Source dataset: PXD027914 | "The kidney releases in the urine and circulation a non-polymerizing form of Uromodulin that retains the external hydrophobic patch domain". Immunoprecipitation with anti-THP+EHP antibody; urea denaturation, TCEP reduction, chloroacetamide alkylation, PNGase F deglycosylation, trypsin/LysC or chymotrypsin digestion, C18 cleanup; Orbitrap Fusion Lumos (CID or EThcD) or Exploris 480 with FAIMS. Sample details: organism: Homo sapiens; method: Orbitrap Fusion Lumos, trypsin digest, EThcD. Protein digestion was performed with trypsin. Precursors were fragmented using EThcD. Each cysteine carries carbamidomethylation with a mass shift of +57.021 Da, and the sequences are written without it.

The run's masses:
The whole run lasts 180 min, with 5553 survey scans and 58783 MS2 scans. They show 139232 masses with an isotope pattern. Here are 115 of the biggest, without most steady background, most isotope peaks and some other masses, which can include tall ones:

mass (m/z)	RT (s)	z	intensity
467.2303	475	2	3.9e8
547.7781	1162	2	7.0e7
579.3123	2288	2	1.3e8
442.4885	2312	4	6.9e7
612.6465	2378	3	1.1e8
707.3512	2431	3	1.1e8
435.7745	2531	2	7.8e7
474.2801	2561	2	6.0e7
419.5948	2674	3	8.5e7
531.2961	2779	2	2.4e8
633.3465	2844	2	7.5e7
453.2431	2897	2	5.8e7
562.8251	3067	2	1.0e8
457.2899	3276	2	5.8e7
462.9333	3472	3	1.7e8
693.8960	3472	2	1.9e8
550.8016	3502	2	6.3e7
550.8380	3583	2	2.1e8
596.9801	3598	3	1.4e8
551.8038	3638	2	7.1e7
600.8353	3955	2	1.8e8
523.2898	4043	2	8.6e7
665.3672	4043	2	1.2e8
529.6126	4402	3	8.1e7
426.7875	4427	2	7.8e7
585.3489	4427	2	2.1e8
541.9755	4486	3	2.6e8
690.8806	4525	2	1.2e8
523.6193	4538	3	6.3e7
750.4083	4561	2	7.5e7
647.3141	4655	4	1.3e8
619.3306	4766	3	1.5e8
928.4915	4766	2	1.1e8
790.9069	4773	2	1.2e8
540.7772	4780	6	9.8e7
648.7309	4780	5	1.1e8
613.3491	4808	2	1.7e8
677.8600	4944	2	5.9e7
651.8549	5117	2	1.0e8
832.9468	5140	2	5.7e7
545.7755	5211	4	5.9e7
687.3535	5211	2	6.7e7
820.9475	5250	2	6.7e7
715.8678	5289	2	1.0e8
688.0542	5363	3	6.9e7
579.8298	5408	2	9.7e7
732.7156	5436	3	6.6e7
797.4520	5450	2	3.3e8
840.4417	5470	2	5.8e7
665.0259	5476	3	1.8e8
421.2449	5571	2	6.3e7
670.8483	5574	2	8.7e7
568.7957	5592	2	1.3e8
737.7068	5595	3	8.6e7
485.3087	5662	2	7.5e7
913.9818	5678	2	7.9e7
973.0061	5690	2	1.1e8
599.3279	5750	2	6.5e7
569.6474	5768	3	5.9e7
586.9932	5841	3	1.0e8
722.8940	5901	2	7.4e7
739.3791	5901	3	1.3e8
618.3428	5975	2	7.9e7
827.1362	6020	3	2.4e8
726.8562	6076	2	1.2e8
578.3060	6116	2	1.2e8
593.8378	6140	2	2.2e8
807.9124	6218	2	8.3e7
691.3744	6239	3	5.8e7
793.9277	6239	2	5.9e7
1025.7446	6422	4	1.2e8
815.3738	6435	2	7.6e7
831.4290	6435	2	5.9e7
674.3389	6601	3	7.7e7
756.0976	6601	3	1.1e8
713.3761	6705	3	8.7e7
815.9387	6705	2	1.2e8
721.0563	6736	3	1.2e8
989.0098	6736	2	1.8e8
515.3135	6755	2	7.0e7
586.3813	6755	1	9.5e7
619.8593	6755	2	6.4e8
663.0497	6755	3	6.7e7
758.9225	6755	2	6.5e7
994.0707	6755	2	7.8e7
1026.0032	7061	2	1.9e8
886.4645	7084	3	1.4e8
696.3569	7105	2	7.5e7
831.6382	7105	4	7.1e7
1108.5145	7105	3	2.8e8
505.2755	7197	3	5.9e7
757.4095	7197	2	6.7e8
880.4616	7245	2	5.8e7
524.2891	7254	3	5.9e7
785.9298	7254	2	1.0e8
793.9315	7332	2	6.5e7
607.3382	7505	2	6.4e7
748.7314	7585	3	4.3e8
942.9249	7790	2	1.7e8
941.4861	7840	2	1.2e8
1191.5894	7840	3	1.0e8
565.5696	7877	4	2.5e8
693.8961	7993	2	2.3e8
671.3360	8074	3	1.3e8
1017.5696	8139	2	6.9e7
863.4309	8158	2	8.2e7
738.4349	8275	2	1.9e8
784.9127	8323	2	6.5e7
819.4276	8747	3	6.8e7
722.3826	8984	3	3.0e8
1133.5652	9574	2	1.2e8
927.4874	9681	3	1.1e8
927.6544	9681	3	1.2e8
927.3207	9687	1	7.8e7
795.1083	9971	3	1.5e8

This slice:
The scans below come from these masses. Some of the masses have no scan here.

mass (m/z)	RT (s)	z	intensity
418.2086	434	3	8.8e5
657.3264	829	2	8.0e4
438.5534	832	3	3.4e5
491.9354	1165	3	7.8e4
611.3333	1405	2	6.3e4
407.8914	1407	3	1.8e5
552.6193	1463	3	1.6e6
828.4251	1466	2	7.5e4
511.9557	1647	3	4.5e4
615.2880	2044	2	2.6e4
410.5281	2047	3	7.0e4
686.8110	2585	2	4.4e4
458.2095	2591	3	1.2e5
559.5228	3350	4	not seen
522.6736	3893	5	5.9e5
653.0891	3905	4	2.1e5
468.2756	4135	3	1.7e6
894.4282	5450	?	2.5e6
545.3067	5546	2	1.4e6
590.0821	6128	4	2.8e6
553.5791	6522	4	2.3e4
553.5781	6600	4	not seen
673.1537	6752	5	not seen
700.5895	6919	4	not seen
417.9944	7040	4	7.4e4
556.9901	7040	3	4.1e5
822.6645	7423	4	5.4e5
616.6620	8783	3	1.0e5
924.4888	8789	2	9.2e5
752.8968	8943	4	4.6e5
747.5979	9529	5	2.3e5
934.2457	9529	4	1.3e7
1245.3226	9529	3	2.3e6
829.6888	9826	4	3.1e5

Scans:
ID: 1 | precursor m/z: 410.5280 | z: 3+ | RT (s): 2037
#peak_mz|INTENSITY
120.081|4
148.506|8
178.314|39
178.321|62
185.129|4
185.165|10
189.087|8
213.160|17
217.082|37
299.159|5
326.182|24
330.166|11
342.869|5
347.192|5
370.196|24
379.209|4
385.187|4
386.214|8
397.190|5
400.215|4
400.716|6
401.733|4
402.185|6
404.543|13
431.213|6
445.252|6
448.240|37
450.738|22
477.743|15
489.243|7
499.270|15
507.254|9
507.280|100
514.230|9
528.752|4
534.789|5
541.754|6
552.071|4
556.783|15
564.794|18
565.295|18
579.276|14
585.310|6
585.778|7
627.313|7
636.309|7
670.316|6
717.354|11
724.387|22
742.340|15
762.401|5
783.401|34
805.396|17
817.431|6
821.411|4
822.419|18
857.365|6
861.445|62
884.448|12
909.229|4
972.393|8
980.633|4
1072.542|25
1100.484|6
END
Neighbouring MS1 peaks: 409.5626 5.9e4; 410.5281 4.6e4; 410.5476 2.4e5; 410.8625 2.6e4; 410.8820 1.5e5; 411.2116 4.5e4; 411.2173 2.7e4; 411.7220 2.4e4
Assignments:
imm(F) 120.081
c_3 385.187
z_4 489.243
c_4 514.230
y_9^2 541.754
c_5 627.313
z_6 717.354
c_6 742.340
c_7 857.365
c_8 972.393
c_9 1100.484
Call: FGYELDDDKK
Confidence: 0.90

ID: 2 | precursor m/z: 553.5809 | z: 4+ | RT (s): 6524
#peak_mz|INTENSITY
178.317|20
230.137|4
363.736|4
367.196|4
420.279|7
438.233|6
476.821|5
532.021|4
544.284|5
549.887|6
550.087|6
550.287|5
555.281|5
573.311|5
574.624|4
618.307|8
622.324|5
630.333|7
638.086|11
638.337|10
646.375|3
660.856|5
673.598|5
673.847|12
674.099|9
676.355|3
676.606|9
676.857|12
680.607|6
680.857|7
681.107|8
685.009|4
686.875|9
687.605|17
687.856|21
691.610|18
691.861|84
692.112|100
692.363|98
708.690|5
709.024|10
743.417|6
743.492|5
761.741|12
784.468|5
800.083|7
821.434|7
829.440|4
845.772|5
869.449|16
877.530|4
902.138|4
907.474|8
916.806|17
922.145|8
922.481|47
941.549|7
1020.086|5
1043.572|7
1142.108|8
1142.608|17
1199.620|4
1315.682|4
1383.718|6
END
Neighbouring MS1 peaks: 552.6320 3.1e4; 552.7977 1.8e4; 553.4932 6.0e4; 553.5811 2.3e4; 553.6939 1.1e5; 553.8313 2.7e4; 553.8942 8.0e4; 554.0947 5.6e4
Assignments:
b_6^2 363.736
b_7^2 420.279
b_8^2 476.821
y_12^2 573.311
z_13^2 622.324
y_13^2 630.333
z_6+H 646.375
y_14^2 686.875
y_15^2 743.417
c_6 743.492
c_15^2 784.468
y_9-NH3 829.440
c_18^2 941.549
z_20^2 1020.086
Call: RFPVIILINGIEGAGKGETVK
Confidence: 0.90

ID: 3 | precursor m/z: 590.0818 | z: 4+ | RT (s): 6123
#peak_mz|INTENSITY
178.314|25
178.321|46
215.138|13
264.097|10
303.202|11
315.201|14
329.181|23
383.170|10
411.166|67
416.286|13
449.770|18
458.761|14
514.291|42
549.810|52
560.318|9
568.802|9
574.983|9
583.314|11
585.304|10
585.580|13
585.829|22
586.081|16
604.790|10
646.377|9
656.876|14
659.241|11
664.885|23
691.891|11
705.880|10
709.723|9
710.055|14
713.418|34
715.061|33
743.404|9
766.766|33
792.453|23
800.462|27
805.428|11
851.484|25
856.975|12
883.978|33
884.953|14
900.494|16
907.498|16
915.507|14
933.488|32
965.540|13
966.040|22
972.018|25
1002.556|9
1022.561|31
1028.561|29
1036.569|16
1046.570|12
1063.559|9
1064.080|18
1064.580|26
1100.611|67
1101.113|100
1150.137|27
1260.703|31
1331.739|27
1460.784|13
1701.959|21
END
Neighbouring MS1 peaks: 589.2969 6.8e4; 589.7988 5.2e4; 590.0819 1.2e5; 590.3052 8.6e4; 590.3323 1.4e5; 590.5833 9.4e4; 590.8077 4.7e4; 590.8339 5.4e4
Assignments:
b_2 215.138
c_3 303.202
z_2 315.201
z_5^2 329.181
c_4 416.286
z_7^2 449.770
z_8^2 514.291
z_9^2 549.810
parent-H2O^4 585.580
parent-NH3^4 585.829
parent-NH3^4 M+1 586.081
c_6 646.377
z_11^2 656.876
y_11^2 664.885
z_19^3 709.723
z_19^3 M+1 710.055
z_12^2 713.418
y_19^3 715.061
z_20^3 743.404
z_14^2 792.453
y_14^2 800.462
c_16^2 851.484
z_15^2 856.975
z_16^2 907.498
y_16^2 915.507
c_9 933.488
c_18^2 965.540
c_18^2 M+1 966.040
z_17^2 972.018
c_19^2 1022.561
z_18^2 1028.561
y_18^2 1036.569
c_10 1046.570
z_19^2 1064.080
z_19^2 M+1 1064.580
c_20^2 1100.611
c_20^2 M+1 1101.113
c_12 1260.703
c_13 1331.739
c_14 1460.784
c_16 1701.959
Call: LTALETETGLTIAEIKDINRR
Confidence: 0.99

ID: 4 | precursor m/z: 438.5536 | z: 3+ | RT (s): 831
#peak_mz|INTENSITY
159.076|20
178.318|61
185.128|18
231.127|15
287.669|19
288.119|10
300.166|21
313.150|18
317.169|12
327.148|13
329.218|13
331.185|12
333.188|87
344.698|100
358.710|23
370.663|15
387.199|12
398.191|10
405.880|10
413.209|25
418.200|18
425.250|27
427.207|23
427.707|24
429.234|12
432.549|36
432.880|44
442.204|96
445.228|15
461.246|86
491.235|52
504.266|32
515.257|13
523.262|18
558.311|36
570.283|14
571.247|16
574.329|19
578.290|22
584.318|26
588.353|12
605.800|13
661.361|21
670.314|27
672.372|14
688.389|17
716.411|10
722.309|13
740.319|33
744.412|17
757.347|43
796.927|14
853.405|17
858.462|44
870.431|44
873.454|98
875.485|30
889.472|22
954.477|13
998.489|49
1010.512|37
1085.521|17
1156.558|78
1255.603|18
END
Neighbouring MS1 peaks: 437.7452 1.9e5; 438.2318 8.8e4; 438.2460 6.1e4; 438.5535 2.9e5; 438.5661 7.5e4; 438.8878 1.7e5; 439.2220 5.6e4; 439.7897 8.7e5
Assignments:
b_2 159.076
y_4^2 231.127
y_5^2 287.669
b_3 288.119
z_3 317.169
b_6^2 327.148
y_6^2 331.185
y_3 333.188
b_7^2 370.663
b_8-H2O^2 418.200
b_8^2 427.207
b_8^2 M+1 427.707
int EVSL 429.234
parent-H2O^3 432.549
parent-NH3^3 432.880
c_4 442.204
z_4 445.228
y_4 461.246
b_9^2 491.235
z_5 558.311
z_10^2 570.283
c_5 571.247
y_5 574.329
y_10^2 578.290
z_11^2 605.800
y_6 661.361
c_6 670.314
b_7-H2O 722.309
b_7 740.319
z_7 744.412
c_7 757.347
b_8 853.405
c_8 870.431
z_8 873.454
y_8 889.472
c_9 998.489
z_9 1010.512
c_10 1085.521
c_11 1156.558
Call: SAEHEVSLQSAR
Confidence: 0.99

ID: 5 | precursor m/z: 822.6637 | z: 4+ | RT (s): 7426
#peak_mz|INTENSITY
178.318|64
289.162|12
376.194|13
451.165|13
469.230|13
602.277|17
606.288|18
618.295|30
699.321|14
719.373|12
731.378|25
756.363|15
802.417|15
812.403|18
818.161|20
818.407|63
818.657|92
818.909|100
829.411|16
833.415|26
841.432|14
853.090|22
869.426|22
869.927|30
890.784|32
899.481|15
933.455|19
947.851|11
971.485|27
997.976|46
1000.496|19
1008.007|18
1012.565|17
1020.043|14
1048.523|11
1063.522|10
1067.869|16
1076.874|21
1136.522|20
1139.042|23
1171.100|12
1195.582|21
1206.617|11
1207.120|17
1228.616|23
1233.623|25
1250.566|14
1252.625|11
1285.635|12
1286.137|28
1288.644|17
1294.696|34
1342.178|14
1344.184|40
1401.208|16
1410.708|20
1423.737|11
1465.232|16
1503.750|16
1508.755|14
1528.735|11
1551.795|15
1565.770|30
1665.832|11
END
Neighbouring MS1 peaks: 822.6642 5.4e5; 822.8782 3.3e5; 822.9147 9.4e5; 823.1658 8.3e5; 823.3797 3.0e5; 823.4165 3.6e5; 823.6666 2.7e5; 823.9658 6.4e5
Assignments:
y_2 289.162
y_3 376.194
c_4 469.230
z_5 602.277
c_5 606.288
y_5 618.295
c_12^2 699.321
c_6 719.373
y_6 731.378
y_7 802.417
c_14^2 812.403
parent-H2O^4 818.161
parent-NH3^4 818.407
parent-NH3^4 M+1 818.657
parent-NH3^4 M+2 818.909
b_22^3 829.411
c_7 833.415
y_15^2 841.432
b_23^3 853.090
c_15^2 869.426
c_15^2 M+1 869.927
b_24^3 890.784
z_8 899.481
c_16^2 933.455
b_26^3 971.485
c_17^2 997.976
b_27^3 1000.496
z_9 1012.565
z_18^2 1020.043
z_27^3 1048.523
c_10 1136.522
c_20^2 1139.042
z_21^2 1171.100
c_21^2 1195.582
z_22^2 1228.616
c_11 1250.566
z_23^2 1285.635
z_23^2 M+1 1286.137
z_12 1294.696
z_24^2 1342.178
c_24^2 1344.184
c_25^2 1401.208
z_25^2 1410.708
z_13 1423.737
c_26^2 1465.232
z_26^2 1503.750
c_27^2 1508.755
z_14 1551.795
c_28^2 1565.770
z_15 1665.832
Call: AGHWHLNDTSNFLLNQENPALIALNQSNR
Confidence: 0.50
Runners-up: AGHWHLNDTSNFLINQENPALIALNQSNR, probability 0.50
Mass alone cannot separate the I and L versions.

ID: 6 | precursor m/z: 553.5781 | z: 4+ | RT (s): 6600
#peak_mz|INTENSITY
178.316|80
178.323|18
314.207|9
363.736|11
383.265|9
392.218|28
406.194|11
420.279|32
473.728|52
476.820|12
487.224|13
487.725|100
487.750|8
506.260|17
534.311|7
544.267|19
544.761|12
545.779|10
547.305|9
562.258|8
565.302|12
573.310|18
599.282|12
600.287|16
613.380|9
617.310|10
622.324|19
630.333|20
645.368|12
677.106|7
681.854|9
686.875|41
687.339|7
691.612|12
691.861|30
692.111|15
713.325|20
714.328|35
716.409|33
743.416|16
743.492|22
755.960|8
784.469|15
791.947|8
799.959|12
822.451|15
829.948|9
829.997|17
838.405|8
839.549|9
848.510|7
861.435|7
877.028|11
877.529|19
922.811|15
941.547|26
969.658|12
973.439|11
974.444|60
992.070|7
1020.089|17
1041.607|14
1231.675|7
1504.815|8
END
The same precursor as scan 2. Recurring here: scan 2's c_15^2, c_18^2, y_12^2, y_13^2, y_14^2, y_15^2, z_13^2 and z_20^2.
Assignments:
b_6^2 363.736
b_7^2 420.279
b_8^2 476.820
z_12^2 565.302
y_12^2 573.310
b_5 613.380
z_13^2 622.324
y_13^2 630.333
z_6 645.368
y_14^2 686.875
y_15^2 743.416
c_6 743.492
c_14^2 755.960
c_15^2 784.469
z_16^2 791.947
y_16^2 799.959
b_7 839.549
c_16^2 848.510
c_17^2 877.028
c_17^2 M+1 877.529
c_18^2 941.547
c_8 969.658
c_19^2 992.070
z_20^2 1020.089
c_20^2 1041.607
Call: RFPVIILINGIEGAGKGETVK
Confidence: 0.99

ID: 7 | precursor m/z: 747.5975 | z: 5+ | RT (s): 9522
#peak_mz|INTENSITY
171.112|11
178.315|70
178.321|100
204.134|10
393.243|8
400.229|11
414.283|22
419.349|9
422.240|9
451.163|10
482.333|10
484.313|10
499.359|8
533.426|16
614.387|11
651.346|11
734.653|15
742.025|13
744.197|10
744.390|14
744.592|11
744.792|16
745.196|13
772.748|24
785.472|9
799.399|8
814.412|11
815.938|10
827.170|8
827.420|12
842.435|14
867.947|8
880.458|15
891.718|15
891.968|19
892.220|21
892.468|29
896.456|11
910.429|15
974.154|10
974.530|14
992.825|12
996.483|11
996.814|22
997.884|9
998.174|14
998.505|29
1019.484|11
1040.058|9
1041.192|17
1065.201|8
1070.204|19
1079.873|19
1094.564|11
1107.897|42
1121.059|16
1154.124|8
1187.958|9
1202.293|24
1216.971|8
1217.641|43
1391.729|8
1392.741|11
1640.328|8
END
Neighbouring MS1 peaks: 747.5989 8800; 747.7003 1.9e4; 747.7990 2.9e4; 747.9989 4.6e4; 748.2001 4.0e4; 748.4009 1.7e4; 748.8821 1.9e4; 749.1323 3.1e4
Assignments:
b_2 171.112
z_4 414.283
b_5 482.333
c_5 499.359
c_6 614.387
z_12^2 651.346
parent-NH3^5 744.197
y_21^3 772.748
y_15^2 815.938
y_16^2 880.458
b_26^3 974.154
z_27^3 998.174
z_27^3 M+1 998.505
z_28^3 1041.192
c_29^3 1070.204
c_30^3 1107.897
c_33^3 1202.293
c_22^2 1217.641
Call: AVVVLDENDNVLHSELVKEIAEEPNYEAALAVLK
Confidence: 0.90

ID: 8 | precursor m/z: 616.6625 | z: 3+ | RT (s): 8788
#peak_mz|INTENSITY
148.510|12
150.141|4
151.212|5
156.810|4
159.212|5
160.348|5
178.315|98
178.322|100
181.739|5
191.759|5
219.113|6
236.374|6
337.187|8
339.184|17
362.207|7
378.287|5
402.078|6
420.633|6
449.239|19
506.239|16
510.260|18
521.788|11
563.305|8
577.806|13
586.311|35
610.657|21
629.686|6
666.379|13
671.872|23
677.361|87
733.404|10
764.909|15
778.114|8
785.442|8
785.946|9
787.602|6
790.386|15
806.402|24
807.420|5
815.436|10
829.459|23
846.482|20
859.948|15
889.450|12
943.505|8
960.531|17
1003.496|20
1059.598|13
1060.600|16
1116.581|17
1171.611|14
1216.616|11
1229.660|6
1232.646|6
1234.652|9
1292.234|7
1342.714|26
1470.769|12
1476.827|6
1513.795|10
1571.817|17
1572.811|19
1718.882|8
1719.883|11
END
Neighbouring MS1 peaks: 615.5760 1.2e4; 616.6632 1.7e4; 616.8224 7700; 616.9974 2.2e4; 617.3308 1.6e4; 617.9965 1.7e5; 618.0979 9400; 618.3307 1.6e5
Assignments:
b_2 219.113
c_3 337.187
y_6^2 339.184
b_4 506.239
y_9^2 510.260
parent-H2O^3 610.657
int PLLNVE 666.379
y_12^2 671.872
y_6 677.361
c_6 733.404
y_13^2 764.909
z_7 790.386
y_7 806.402
z_14^2 807.420
y_14^2 815.436
b_7 829.459
c_7 846.482
z_8 889.450
b_8 943.505
c_8 960.531
z_9 1003.496
c_9 1059.598
c_9 M+1 1060.600
z_10 1116.581
b_10 1171.611
z_11 1229.660
c_13 1470.769
z_13+H 1513.795
c_14 1571.817
c_14 M+1 1572.811
c_15 1718.882
c_15 M+1 1719.883
Call: AFTWPLLNVEPGQTFK
Confidence: 0.99

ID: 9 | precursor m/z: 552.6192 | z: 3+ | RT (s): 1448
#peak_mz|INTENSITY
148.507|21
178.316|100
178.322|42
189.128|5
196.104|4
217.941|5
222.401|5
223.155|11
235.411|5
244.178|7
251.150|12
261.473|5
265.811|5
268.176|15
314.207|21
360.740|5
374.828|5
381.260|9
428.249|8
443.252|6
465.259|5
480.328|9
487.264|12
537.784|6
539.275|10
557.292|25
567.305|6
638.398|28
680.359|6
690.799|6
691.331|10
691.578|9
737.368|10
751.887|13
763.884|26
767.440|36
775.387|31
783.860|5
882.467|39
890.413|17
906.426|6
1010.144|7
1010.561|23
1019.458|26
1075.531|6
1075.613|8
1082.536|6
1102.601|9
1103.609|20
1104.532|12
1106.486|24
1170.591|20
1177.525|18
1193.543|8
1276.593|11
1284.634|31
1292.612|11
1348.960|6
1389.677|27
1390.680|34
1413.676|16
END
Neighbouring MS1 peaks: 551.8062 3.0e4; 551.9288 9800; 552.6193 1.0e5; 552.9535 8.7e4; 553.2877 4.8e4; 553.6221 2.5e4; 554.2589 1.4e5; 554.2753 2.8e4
Assignments:
a_2 223.155
z_2 244.178
b_2 251.150
c_2 268.176
c_3 381.260
c_4 480.328
z_4 487.264
c_6 638.398
z_13^2 751.887
c_13^2 763.884
c_7 767.440
z_6 775.387
c_8 882.467
z_7 890.413
y_7 906.426
c_9 1010.561
z_8 1019.458
z_9 1106.486
c_10 1170.591
z_10 1177.525
y_10 1193.543
z_11 1276.593
c_11 1284.634
y_11 1292.612
z_12 1389.677
z_12+H 1390.680
c_12 1413.676
Call: HILVASEDKCNELK
Confidence: 0.99

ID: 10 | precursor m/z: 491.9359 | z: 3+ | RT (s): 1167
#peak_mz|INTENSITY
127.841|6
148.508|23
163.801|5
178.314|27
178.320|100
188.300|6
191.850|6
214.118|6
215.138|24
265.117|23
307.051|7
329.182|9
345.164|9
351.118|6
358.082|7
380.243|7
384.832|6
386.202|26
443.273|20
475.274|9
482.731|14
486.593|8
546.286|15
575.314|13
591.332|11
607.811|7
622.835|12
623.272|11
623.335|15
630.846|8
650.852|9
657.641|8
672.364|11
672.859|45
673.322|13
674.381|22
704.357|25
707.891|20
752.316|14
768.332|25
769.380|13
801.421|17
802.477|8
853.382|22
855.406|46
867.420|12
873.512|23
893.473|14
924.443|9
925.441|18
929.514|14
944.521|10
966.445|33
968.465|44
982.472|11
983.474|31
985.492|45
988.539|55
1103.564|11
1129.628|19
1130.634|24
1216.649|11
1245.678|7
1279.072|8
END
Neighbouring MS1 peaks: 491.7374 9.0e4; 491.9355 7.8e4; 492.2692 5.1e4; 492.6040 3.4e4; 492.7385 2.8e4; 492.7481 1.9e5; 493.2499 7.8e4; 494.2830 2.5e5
Assignments:
b_2 214.118
b_6^2 329.182
c_3-H 345.164
c_5 546.286
z_12^2 622.835
z_12^2 M+1 623.335
y_12^2 630.846
z_13^2 672.364
c_13^2 672.859
z_7 673.322
c_6 674.381
z_8 801.421
c_7 802.477
c_8 873.512
z_9 929.514
c_9 988.539
c_10 1103.564
z_11 1129.628
z_11+H 1130.634
c_11 1216.649
Call: NVDSIKKADDLAGK
Confidence: 0.99

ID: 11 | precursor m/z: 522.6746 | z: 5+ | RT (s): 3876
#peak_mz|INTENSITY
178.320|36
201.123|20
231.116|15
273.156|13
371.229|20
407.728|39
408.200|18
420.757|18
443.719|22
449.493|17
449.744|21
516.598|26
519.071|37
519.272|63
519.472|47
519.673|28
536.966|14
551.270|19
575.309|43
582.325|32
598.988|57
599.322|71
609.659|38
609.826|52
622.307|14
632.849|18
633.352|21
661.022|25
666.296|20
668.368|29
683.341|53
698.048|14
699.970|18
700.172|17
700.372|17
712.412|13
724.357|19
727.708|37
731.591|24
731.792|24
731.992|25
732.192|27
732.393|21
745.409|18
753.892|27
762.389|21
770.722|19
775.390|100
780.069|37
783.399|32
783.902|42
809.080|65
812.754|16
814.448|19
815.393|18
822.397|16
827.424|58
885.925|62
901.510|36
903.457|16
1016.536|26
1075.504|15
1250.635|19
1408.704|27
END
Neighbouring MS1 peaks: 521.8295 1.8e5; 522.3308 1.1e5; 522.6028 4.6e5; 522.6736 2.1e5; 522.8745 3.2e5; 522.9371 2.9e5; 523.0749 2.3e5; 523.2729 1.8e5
Assignments:
c_3 273.156
z_8^2 420.757
parent-H2O^5 519.071
parent-NH3^5 519.272
parent-NH3^5 M+1 519.472
parent-NH3^5 M+2 519.673
y_15^3 536.966
y_16^3 575.309
z_10^2 582.325
y_17^3 598.988
y_17^3 M+1 599.322
z_11^2 632.849
z_11^2 M+1 633.352
y_19^3 661.022
z_12^2 668.368
z_7 712.412
c_21^3 727.708
c_22^3 770.722
z_22^3 780.069
z_23^3 809.080
b_8 815.393
c_24^3 827.424
c_17^2 885.925
c_9 903.457
c_11 1075.504
Call: APSFPESVADGTVATWHKKPGEAVK
Confidence: 0.99

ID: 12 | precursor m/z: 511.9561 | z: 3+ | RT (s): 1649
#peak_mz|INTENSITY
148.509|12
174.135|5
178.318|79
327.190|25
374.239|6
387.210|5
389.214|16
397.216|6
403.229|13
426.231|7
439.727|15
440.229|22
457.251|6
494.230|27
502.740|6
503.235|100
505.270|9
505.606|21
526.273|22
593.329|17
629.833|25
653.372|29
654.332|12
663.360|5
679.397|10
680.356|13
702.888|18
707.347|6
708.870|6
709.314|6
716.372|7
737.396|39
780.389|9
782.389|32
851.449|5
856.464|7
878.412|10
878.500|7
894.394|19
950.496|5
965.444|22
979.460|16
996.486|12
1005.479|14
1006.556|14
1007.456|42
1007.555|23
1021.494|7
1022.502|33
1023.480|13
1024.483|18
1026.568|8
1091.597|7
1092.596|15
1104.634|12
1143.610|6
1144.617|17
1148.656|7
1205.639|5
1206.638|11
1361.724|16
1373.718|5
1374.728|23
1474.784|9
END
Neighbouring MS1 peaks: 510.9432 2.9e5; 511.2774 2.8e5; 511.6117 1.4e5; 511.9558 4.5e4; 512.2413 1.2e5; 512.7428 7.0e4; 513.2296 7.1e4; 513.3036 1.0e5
Assignments:
c_1 174.135
z_5 387.210
y_5 403.229
c_8^2 426.231
z_11^2 457.251
c_6 679.397
c_15^2 702.888
c_8 851.449
z_10 856.464
z_12 1026.568
c_11 1148.656
z_15 1361.724
Call: RHPTLGDGVVVGAGAK
Confidence: 0.90

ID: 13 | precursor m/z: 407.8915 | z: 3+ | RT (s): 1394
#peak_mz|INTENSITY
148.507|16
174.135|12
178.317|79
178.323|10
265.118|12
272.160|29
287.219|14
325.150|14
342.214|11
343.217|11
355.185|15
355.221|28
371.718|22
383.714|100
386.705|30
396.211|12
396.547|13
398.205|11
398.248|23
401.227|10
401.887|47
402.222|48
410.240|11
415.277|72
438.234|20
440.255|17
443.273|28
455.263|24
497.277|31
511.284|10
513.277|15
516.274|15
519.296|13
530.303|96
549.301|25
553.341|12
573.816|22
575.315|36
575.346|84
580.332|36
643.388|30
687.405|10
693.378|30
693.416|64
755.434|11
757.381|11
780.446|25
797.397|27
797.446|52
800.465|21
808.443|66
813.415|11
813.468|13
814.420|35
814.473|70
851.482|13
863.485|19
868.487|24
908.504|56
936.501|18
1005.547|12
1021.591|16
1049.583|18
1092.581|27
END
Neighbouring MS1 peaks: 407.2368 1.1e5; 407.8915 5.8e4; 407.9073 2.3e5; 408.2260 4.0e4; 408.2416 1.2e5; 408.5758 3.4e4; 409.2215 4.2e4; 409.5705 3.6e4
Assignments:
b_3-H2O 325.150
z_3 355.185
y_7^2 383.714
parent-H2O^3 401.887
parent-H2O^3 M+1 402.222
b_4-H2O 438.234
y_8^2 440.255
y_9^2 497.277
z_6 693.378
z_8 863.485
c_8 868.487
c_9 1005.547
c_10 1092.581
Call: EVNLGQPIHSK
Confidence: 0.99

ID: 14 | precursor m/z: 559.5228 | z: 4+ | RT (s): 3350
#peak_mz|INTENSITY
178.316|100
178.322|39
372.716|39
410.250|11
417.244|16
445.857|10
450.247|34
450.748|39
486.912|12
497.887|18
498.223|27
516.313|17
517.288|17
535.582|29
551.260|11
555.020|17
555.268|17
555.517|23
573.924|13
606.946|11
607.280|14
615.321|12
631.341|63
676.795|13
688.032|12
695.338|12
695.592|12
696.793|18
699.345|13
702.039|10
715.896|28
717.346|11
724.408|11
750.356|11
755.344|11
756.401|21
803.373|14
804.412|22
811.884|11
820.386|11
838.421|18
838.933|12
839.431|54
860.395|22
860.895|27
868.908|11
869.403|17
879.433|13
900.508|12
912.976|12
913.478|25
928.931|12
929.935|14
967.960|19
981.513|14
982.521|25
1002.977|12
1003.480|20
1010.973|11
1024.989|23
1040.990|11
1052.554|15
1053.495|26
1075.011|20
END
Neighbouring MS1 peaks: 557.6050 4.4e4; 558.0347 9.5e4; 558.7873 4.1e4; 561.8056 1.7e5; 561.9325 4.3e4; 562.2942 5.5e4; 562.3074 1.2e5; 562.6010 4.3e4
Assignments:
y_7^2 372.716
y_4 417.244
b_11^3 445.857
b_13^3 497.887
b_13^3 M+1 498.223
y_5 516.313
c_4 517.288
b_14^3 535.582
parent-H2O^4 555.020
parent-NH3^4 555.268
parent-NH3^4 M+1 555.517
b_15^3 573.924
b_16^3 606.946
b_16^3 M+1 607.280
z_6 615.321
y_6 631.341
c_11^2 676.795
b_12^2 696.793
z_14^2 750.356
y_9 900.508
z_17^2 928.931
c_17^2 967.960
c_18^2 1024.989
c_19^2 1053.495
Call: AKYHGYDNEQEGVLDVVNGK
Confidence: 0.99

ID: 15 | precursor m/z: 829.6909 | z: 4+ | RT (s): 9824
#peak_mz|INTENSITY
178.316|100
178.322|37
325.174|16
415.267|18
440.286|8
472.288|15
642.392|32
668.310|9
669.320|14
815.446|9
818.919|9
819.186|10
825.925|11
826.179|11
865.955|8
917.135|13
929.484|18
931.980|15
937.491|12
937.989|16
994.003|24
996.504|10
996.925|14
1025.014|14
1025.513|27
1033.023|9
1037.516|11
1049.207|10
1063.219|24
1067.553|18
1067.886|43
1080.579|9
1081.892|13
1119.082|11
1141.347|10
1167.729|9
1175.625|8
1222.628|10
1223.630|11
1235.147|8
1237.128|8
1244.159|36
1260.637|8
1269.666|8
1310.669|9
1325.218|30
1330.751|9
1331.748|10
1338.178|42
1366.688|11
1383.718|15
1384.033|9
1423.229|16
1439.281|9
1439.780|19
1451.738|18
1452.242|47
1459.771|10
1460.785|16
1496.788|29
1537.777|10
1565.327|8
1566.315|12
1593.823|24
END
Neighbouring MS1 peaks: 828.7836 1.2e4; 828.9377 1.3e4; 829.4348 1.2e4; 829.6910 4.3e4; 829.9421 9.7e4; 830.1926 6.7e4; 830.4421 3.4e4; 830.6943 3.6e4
Assignments:
z_3 325.174
c_4 415.267
c_5 472.288
c_7 642.392
z_6 668.310
z_6+H 669.320
z_18^2 929.484
y_18^2 937.491
b_19-NH3^2 937.989
z_19^2 994.003
y_20^2 1037.516
y_31^3 1049.207
z_32^3 1067.553
z_32^3 M+1 1067.886
z_10 1080.579
c_23^2 1119.082
c_24^2 1175.625
c_27^2 1325.218
c_14 1330.751
c_14 M+1 1331.748
z_26^2 1338.178
z_27^2 1366.688
z_28^2 1423.229
c_29^2 1439.281
c_29^2 M+1 1439.780
z_29^2 1451.738
z_29^2 M+1 1452.242
c_15 1459.771
c_15 M+1 1460.785
c_30^2 1496.788
c_31^2 1565.327
c_32^2 1593.823
Call: VAVQGLGNVGYALAEQLHAAGAELLVSDIDHGK
Confidence: 0.99

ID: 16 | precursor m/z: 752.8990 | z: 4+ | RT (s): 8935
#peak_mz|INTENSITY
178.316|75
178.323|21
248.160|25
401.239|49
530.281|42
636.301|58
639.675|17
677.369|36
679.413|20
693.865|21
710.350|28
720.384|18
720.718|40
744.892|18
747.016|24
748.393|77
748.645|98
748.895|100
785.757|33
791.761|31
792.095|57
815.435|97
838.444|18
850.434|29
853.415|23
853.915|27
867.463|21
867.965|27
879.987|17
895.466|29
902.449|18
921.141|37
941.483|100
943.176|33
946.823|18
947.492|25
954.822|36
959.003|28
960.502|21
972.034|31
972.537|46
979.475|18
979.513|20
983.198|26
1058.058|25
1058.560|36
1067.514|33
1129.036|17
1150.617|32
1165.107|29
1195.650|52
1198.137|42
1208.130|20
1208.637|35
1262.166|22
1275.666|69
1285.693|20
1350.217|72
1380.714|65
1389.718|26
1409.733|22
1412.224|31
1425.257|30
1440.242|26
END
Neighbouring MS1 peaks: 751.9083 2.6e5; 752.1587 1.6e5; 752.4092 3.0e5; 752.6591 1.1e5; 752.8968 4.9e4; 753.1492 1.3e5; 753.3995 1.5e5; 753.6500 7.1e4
Assignments:
y_2 248.160
b_15^3 530.281
y_5 636.301
b_18^3 639.675
b_19^3 677.369
c_6 710.350
b_20^3 720.384
b_20^3 M+1 720.718
parent-H2O^4 748.393
parent-NH3^4 748.645
parent-NH3^4 M+1 748.895
b_22^3 791.761
b_22^3 M+1 792.095
z_14^2 815.435
c_7 838.444
y_7 850.434
c_16^2 867.463
c_16^2 M+1 867.965
y_15^2 879.987
c_8 895.466
b_25^3 921.141
z_25^3 941.483
y_25^3 946.823
b_26^3 954.822
b_18^2 959.003
c_26^3 960.502
z_17^2 972.034
z_17^2 M+1 972.537
y_8 979.475
z_19^2 1058.058
z_19^2 M+1 1058.560
c_10 1067.514
z_21^2 1150.617
c_22^2 1195.650
z_22^2 1208.130
z_22^2 M+1 1208.637
c_23^2 1275.666
c_13 1380.714
c_25^2 1389.718
c_26^2 1440.242
Call: GLFPYDKGDGSIIKPQTVIETLCEVTK
Confidence: 0.99

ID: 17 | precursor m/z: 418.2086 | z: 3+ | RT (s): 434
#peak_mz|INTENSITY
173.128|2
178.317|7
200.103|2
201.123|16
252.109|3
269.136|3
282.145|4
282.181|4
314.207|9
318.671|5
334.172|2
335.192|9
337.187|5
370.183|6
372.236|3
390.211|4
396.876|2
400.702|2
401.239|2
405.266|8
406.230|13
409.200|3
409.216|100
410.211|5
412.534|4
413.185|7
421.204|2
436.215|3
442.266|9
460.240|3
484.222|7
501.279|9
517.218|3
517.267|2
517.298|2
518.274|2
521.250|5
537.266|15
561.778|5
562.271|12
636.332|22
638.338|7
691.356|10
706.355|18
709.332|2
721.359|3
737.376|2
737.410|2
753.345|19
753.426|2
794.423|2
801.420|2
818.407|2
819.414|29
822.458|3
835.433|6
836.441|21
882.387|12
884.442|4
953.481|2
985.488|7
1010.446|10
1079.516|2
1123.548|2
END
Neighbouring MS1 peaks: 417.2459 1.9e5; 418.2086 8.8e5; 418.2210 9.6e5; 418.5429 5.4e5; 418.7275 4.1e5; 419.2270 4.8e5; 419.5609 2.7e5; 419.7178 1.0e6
Assignments:
b_2 252.109
c_2 269.136
c_3 370.183
z_3 372.236
parent-CH4SO^3 396.876
parent-NH3^3 412.534
z_4 501.279
c_4 517.218
y_4 517.298
z_9^2 561.778
c_9^2 562.271
z_5 638.338
z_6 737.410
c_6 753.345
y_6 753.426
c_7 882.387
z_7 884.442
z_8 985.488
c_8 1010.446
Call: NHTM[+15.9949]VHEQLK
Confidence: 0.99

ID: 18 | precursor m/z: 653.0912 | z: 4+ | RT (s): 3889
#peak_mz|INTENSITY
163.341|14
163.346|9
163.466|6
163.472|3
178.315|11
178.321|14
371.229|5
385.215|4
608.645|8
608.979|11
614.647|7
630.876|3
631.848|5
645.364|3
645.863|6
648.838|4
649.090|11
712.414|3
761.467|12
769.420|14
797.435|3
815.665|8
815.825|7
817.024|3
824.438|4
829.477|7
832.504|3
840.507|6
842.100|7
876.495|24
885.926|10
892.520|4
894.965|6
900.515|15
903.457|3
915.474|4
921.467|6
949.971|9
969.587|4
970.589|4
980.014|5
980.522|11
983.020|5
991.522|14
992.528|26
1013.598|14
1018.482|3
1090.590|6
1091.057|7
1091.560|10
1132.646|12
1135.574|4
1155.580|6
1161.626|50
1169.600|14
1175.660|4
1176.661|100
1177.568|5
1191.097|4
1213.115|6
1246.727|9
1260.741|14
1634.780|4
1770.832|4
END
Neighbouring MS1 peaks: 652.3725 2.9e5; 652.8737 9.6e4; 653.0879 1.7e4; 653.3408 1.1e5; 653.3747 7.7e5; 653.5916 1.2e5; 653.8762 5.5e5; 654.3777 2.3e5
The same neutral mass as scan 11, in a different charge state and at about the same time. Recurring here: that scan's c_9, c_17^2 and z_7.
Assignments:
y_11-H2O^2 631.848
parent-NH3^4 648.838
parent-NH3^4 M+1 649.090
z_7 712.414
z_8 840.507
c_17^2 885.926
c_9 903.457
c_18^2 949.971
z_19^2 983.020
c_10 1018.482
c_21^2 1091.057
c_21^2 M+1 1091.560
c_22^2 1155.580
z_22^2 1169.600
c_23^2 1191.097
z_23^2 1213.115
c_17 1770.832
Call: APSFPESVADGTVATWHKKPGEAVK
Confidence: 0.90

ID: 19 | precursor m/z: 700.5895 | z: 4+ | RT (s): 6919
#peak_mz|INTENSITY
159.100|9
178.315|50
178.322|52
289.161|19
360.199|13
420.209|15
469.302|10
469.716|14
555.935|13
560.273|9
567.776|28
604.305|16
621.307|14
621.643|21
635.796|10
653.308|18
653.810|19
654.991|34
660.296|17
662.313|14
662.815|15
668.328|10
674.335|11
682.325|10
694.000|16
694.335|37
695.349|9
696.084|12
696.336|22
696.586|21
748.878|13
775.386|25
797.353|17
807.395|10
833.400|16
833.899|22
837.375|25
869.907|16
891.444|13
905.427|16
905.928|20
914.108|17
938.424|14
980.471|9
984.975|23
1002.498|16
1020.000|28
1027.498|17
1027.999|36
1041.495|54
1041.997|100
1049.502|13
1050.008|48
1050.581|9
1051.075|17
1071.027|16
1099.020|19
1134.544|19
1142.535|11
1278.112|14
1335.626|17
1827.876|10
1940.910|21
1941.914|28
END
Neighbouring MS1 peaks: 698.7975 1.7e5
Assignments:
y_4 420.209
y_9^2 469.716
b_14^3 555.935
y_11^2 567.776
z_6 604.305
b_16^3 621.307
b_16^3 M+1 621.643
c_10^2 635.796
b_17^3 654.991
c_5 660.296
parent-H2O^4 696.084
parent-NH3^4 696.336
parent-NH3^4 M+1 696.586
c_12^2 748.878
c_6 797.353
b_14^2 833.400
b_14^2 M+1 833.899
y_8 837.375
y_9 938.424
z_19^2 1002.498
z_20^2 1071.027
c_19^2 1099.020
y_11 1134.544
c_20^2 1142.535
c_23^2 1278.112
c_24^2 1335.626
Call: MHTCLHLLCSLIDAPVTGCSISADK
Confidence: 0.70
Runners-up: MHTCLHLLCSIIDAPVTGCSISADK, probability 0.25
Mass alone cannot separate the I and L versions.

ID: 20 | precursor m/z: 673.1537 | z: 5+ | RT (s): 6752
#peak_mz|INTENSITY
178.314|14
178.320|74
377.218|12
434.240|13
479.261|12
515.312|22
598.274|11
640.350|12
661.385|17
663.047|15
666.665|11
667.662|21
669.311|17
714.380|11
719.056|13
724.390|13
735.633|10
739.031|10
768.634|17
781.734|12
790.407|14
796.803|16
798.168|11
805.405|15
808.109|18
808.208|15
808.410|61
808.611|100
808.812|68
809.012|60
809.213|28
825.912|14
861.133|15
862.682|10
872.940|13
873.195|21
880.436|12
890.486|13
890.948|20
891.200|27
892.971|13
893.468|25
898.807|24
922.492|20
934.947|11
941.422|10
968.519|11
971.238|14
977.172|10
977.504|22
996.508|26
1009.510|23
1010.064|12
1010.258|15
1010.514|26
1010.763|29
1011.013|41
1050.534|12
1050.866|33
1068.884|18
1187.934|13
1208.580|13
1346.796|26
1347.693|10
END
Assignments:
c_3 377.218
c_4 434.240
z_4 598.274
z_5 669.311
z_19^3 714.380
c_19^3 719.056
c_13^2 724.390
z_21^3 781.734
c_22^3 808.109
c_16^2 892.971
c_16^2 M+1 893.468
c_25^3 898.807
c_26^3 922.492
z_8 941.422
z_26^3 977.172
z_26^3 M+1 977.504
b_18-H2O^2 996.508
z_28^3 1050.534
z_28^3 M+1 1050.866
c_29^3 1068.884
z_11 1208.580
Call: VPYGTLLCVSDKPLHSEIKLPGSANAFYER
Confidence: 0.90

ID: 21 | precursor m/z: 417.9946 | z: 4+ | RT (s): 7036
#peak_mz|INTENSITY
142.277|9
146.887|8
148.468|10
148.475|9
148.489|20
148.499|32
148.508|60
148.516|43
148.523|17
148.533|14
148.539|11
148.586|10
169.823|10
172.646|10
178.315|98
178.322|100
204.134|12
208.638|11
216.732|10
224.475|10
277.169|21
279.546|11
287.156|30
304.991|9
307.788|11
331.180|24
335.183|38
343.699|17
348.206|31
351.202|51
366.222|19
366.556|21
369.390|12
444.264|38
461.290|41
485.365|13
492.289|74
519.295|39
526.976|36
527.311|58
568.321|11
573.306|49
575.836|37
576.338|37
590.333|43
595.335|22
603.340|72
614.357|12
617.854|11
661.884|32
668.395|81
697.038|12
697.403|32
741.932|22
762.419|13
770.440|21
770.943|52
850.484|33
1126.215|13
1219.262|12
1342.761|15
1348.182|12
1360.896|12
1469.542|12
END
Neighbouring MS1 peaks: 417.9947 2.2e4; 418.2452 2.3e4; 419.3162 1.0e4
Assignments:
y_2 204.134
c_2 277.169
b_5^2 287.156
b_3 331.180
z_3 335.183
b_6^2 343.699
c_3 348.206
y_3 351.202
y_9^3 366.222
y_9^3 M+1 366.556
b_4 444.264
c_4 461.290
y_8^2 492.289
b_5 573.306
c_5 590.333
z_5 595.335
b_10^2 603.340
z_11^2 661.884
c_11^2 668.395
z_12^2 697.403
c_12^2 741.932
y_13-NH3^2 762.419
c_13^2 770.440
c_7 850.484
Call: KMALELFKPFIFGK
Confidence: 0.99

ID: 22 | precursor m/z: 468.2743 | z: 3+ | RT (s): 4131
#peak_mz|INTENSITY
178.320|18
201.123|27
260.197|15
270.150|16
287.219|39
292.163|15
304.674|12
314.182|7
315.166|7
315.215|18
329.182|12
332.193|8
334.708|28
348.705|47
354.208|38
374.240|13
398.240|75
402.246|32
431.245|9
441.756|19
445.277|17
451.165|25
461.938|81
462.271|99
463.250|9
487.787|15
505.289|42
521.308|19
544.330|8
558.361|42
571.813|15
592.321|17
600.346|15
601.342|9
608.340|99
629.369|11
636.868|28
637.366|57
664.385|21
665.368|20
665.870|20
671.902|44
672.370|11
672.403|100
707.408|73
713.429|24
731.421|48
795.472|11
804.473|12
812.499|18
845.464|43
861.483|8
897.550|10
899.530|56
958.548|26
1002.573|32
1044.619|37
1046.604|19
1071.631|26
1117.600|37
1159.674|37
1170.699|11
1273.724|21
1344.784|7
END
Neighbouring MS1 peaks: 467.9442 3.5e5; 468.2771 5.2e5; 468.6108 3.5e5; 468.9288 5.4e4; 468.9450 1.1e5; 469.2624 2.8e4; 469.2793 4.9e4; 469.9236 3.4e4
Assignments:
c_2 287.219
b_5^2 292.163
y_5^2 304.674
b_6^2 348.705
y_6^2 354.208
y_3 374.240
b_7^2 398.240
c_3 402.246
b_8^2 441.756
parent-H2O^3 462.271
z_4 505.289
y_4 521.308
z_5 592.321
c_5 600.346
y_5 608.340
c_11^2 637.366
y_6 707.408
c_6 713.429
b_7 795.472
z_7 804.473
c_7 812.499
c_8 899.530
z_9 1002.573
c_9 1046.604
z_10 1117.600
c_10 1159.674
c_11 1273.724
Call: LRDTPIVSFINK
Confidence: 0.99

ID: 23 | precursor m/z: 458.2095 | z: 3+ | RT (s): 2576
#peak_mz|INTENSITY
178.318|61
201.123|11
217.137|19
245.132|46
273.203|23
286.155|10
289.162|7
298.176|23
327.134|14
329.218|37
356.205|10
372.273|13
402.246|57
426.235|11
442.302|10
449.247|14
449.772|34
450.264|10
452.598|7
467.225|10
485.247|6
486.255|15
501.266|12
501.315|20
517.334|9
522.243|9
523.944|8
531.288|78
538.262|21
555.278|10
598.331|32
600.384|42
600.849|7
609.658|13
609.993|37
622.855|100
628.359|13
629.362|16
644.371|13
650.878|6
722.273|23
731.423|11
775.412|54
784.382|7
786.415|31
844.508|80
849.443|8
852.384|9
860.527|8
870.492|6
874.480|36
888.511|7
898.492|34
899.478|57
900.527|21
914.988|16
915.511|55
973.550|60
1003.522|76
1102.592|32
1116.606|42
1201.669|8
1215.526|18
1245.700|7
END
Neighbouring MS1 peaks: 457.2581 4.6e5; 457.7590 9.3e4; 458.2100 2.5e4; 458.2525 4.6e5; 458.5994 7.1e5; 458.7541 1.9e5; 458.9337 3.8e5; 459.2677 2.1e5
Assignments:
c_2 289.162
y_3 467.225
z_4 522.243
y_4 538.262
b_6 722.273
c_7 852.384
c_10 1215.526
Call: RDDGYDIAEYR
Confidence: 0.90

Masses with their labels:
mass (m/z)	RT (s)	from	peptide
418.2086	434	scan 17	NHTM[+15.9949]VHEQLK
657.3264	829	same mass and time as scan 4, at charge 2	SAEHEVSLQSAR
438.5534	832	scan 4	SAEHEVSLQSAR
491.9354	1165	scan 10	NVDSIKKADDLAGK
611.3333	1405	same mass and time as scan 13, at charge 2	EVNLGQPIHSK
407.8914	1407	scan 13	EVNLGQPIHSK
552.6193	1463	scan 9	HILVASEDKCNELK
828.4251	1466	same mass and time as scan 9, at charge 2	HILVASEDKCNELK
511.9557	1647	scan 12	RHPTLGDGVVVGAGAK
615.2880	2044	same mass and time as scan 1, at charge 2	FGYELDDDKK
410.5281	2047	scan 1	FGYELDDDKK
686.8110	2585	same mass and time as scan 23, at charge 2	RDDGYDIAEYR
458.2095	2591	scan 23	RDDGYDIAEYR
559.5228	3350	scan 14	AKYHGYDNEQEGVLDVVNGK
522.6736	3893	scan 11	APSFPESVADGTVATWHKKPGEAVK
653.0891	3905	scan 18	APSFPESVADGTVATWHKKPGEAVK
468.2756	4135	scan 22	LRDTPIVSFINK
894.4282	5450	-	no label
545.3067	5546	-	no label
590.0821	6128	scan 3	LTALETETGLTIAEIKDINRR
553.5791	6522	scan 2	RFPVIILINGIEGAGKGETVK
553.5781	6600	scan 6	RFPVIILINGIEGAGKGETVK
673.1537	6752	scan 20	VPYGTLLCVSDKPLHSEIKLPGSANAFYER
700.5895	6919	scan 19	MHTCLHLLCSLIDAPVTGCSISADK (I or L uncertain)
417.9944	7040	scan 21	KMALELFKPFIFGK
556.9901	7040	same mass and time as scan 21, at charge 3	KMALELFKPFIFGK
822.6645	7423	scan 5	AGHWHLNDTSNFLLNQENPALIALNQSNR (I or L uncertain)
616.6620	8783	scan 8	AFTWPLLNVEPGQTFK
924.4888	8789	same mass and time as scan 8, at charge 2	AFTWPLLNVEPGQTFK
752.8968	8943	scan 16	GLFPYDKGDGSIIKPQTVIETLCEVTK
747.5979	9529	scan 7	AVVVLDENDNVLHSELVKEIAEEPNYEAALAVLK
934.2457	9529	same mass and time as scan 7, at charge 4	AVVVLDENDNVLHSELVKEIAEEPNYEAALAVLK
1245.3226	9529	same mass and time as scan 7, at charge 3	AVVVLDENDNVLHSELVKEIAEEPNYEAALAVLK
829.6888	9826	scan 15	VAVQGLGNVGYALAEQLHAAGAELLVSDIDHGK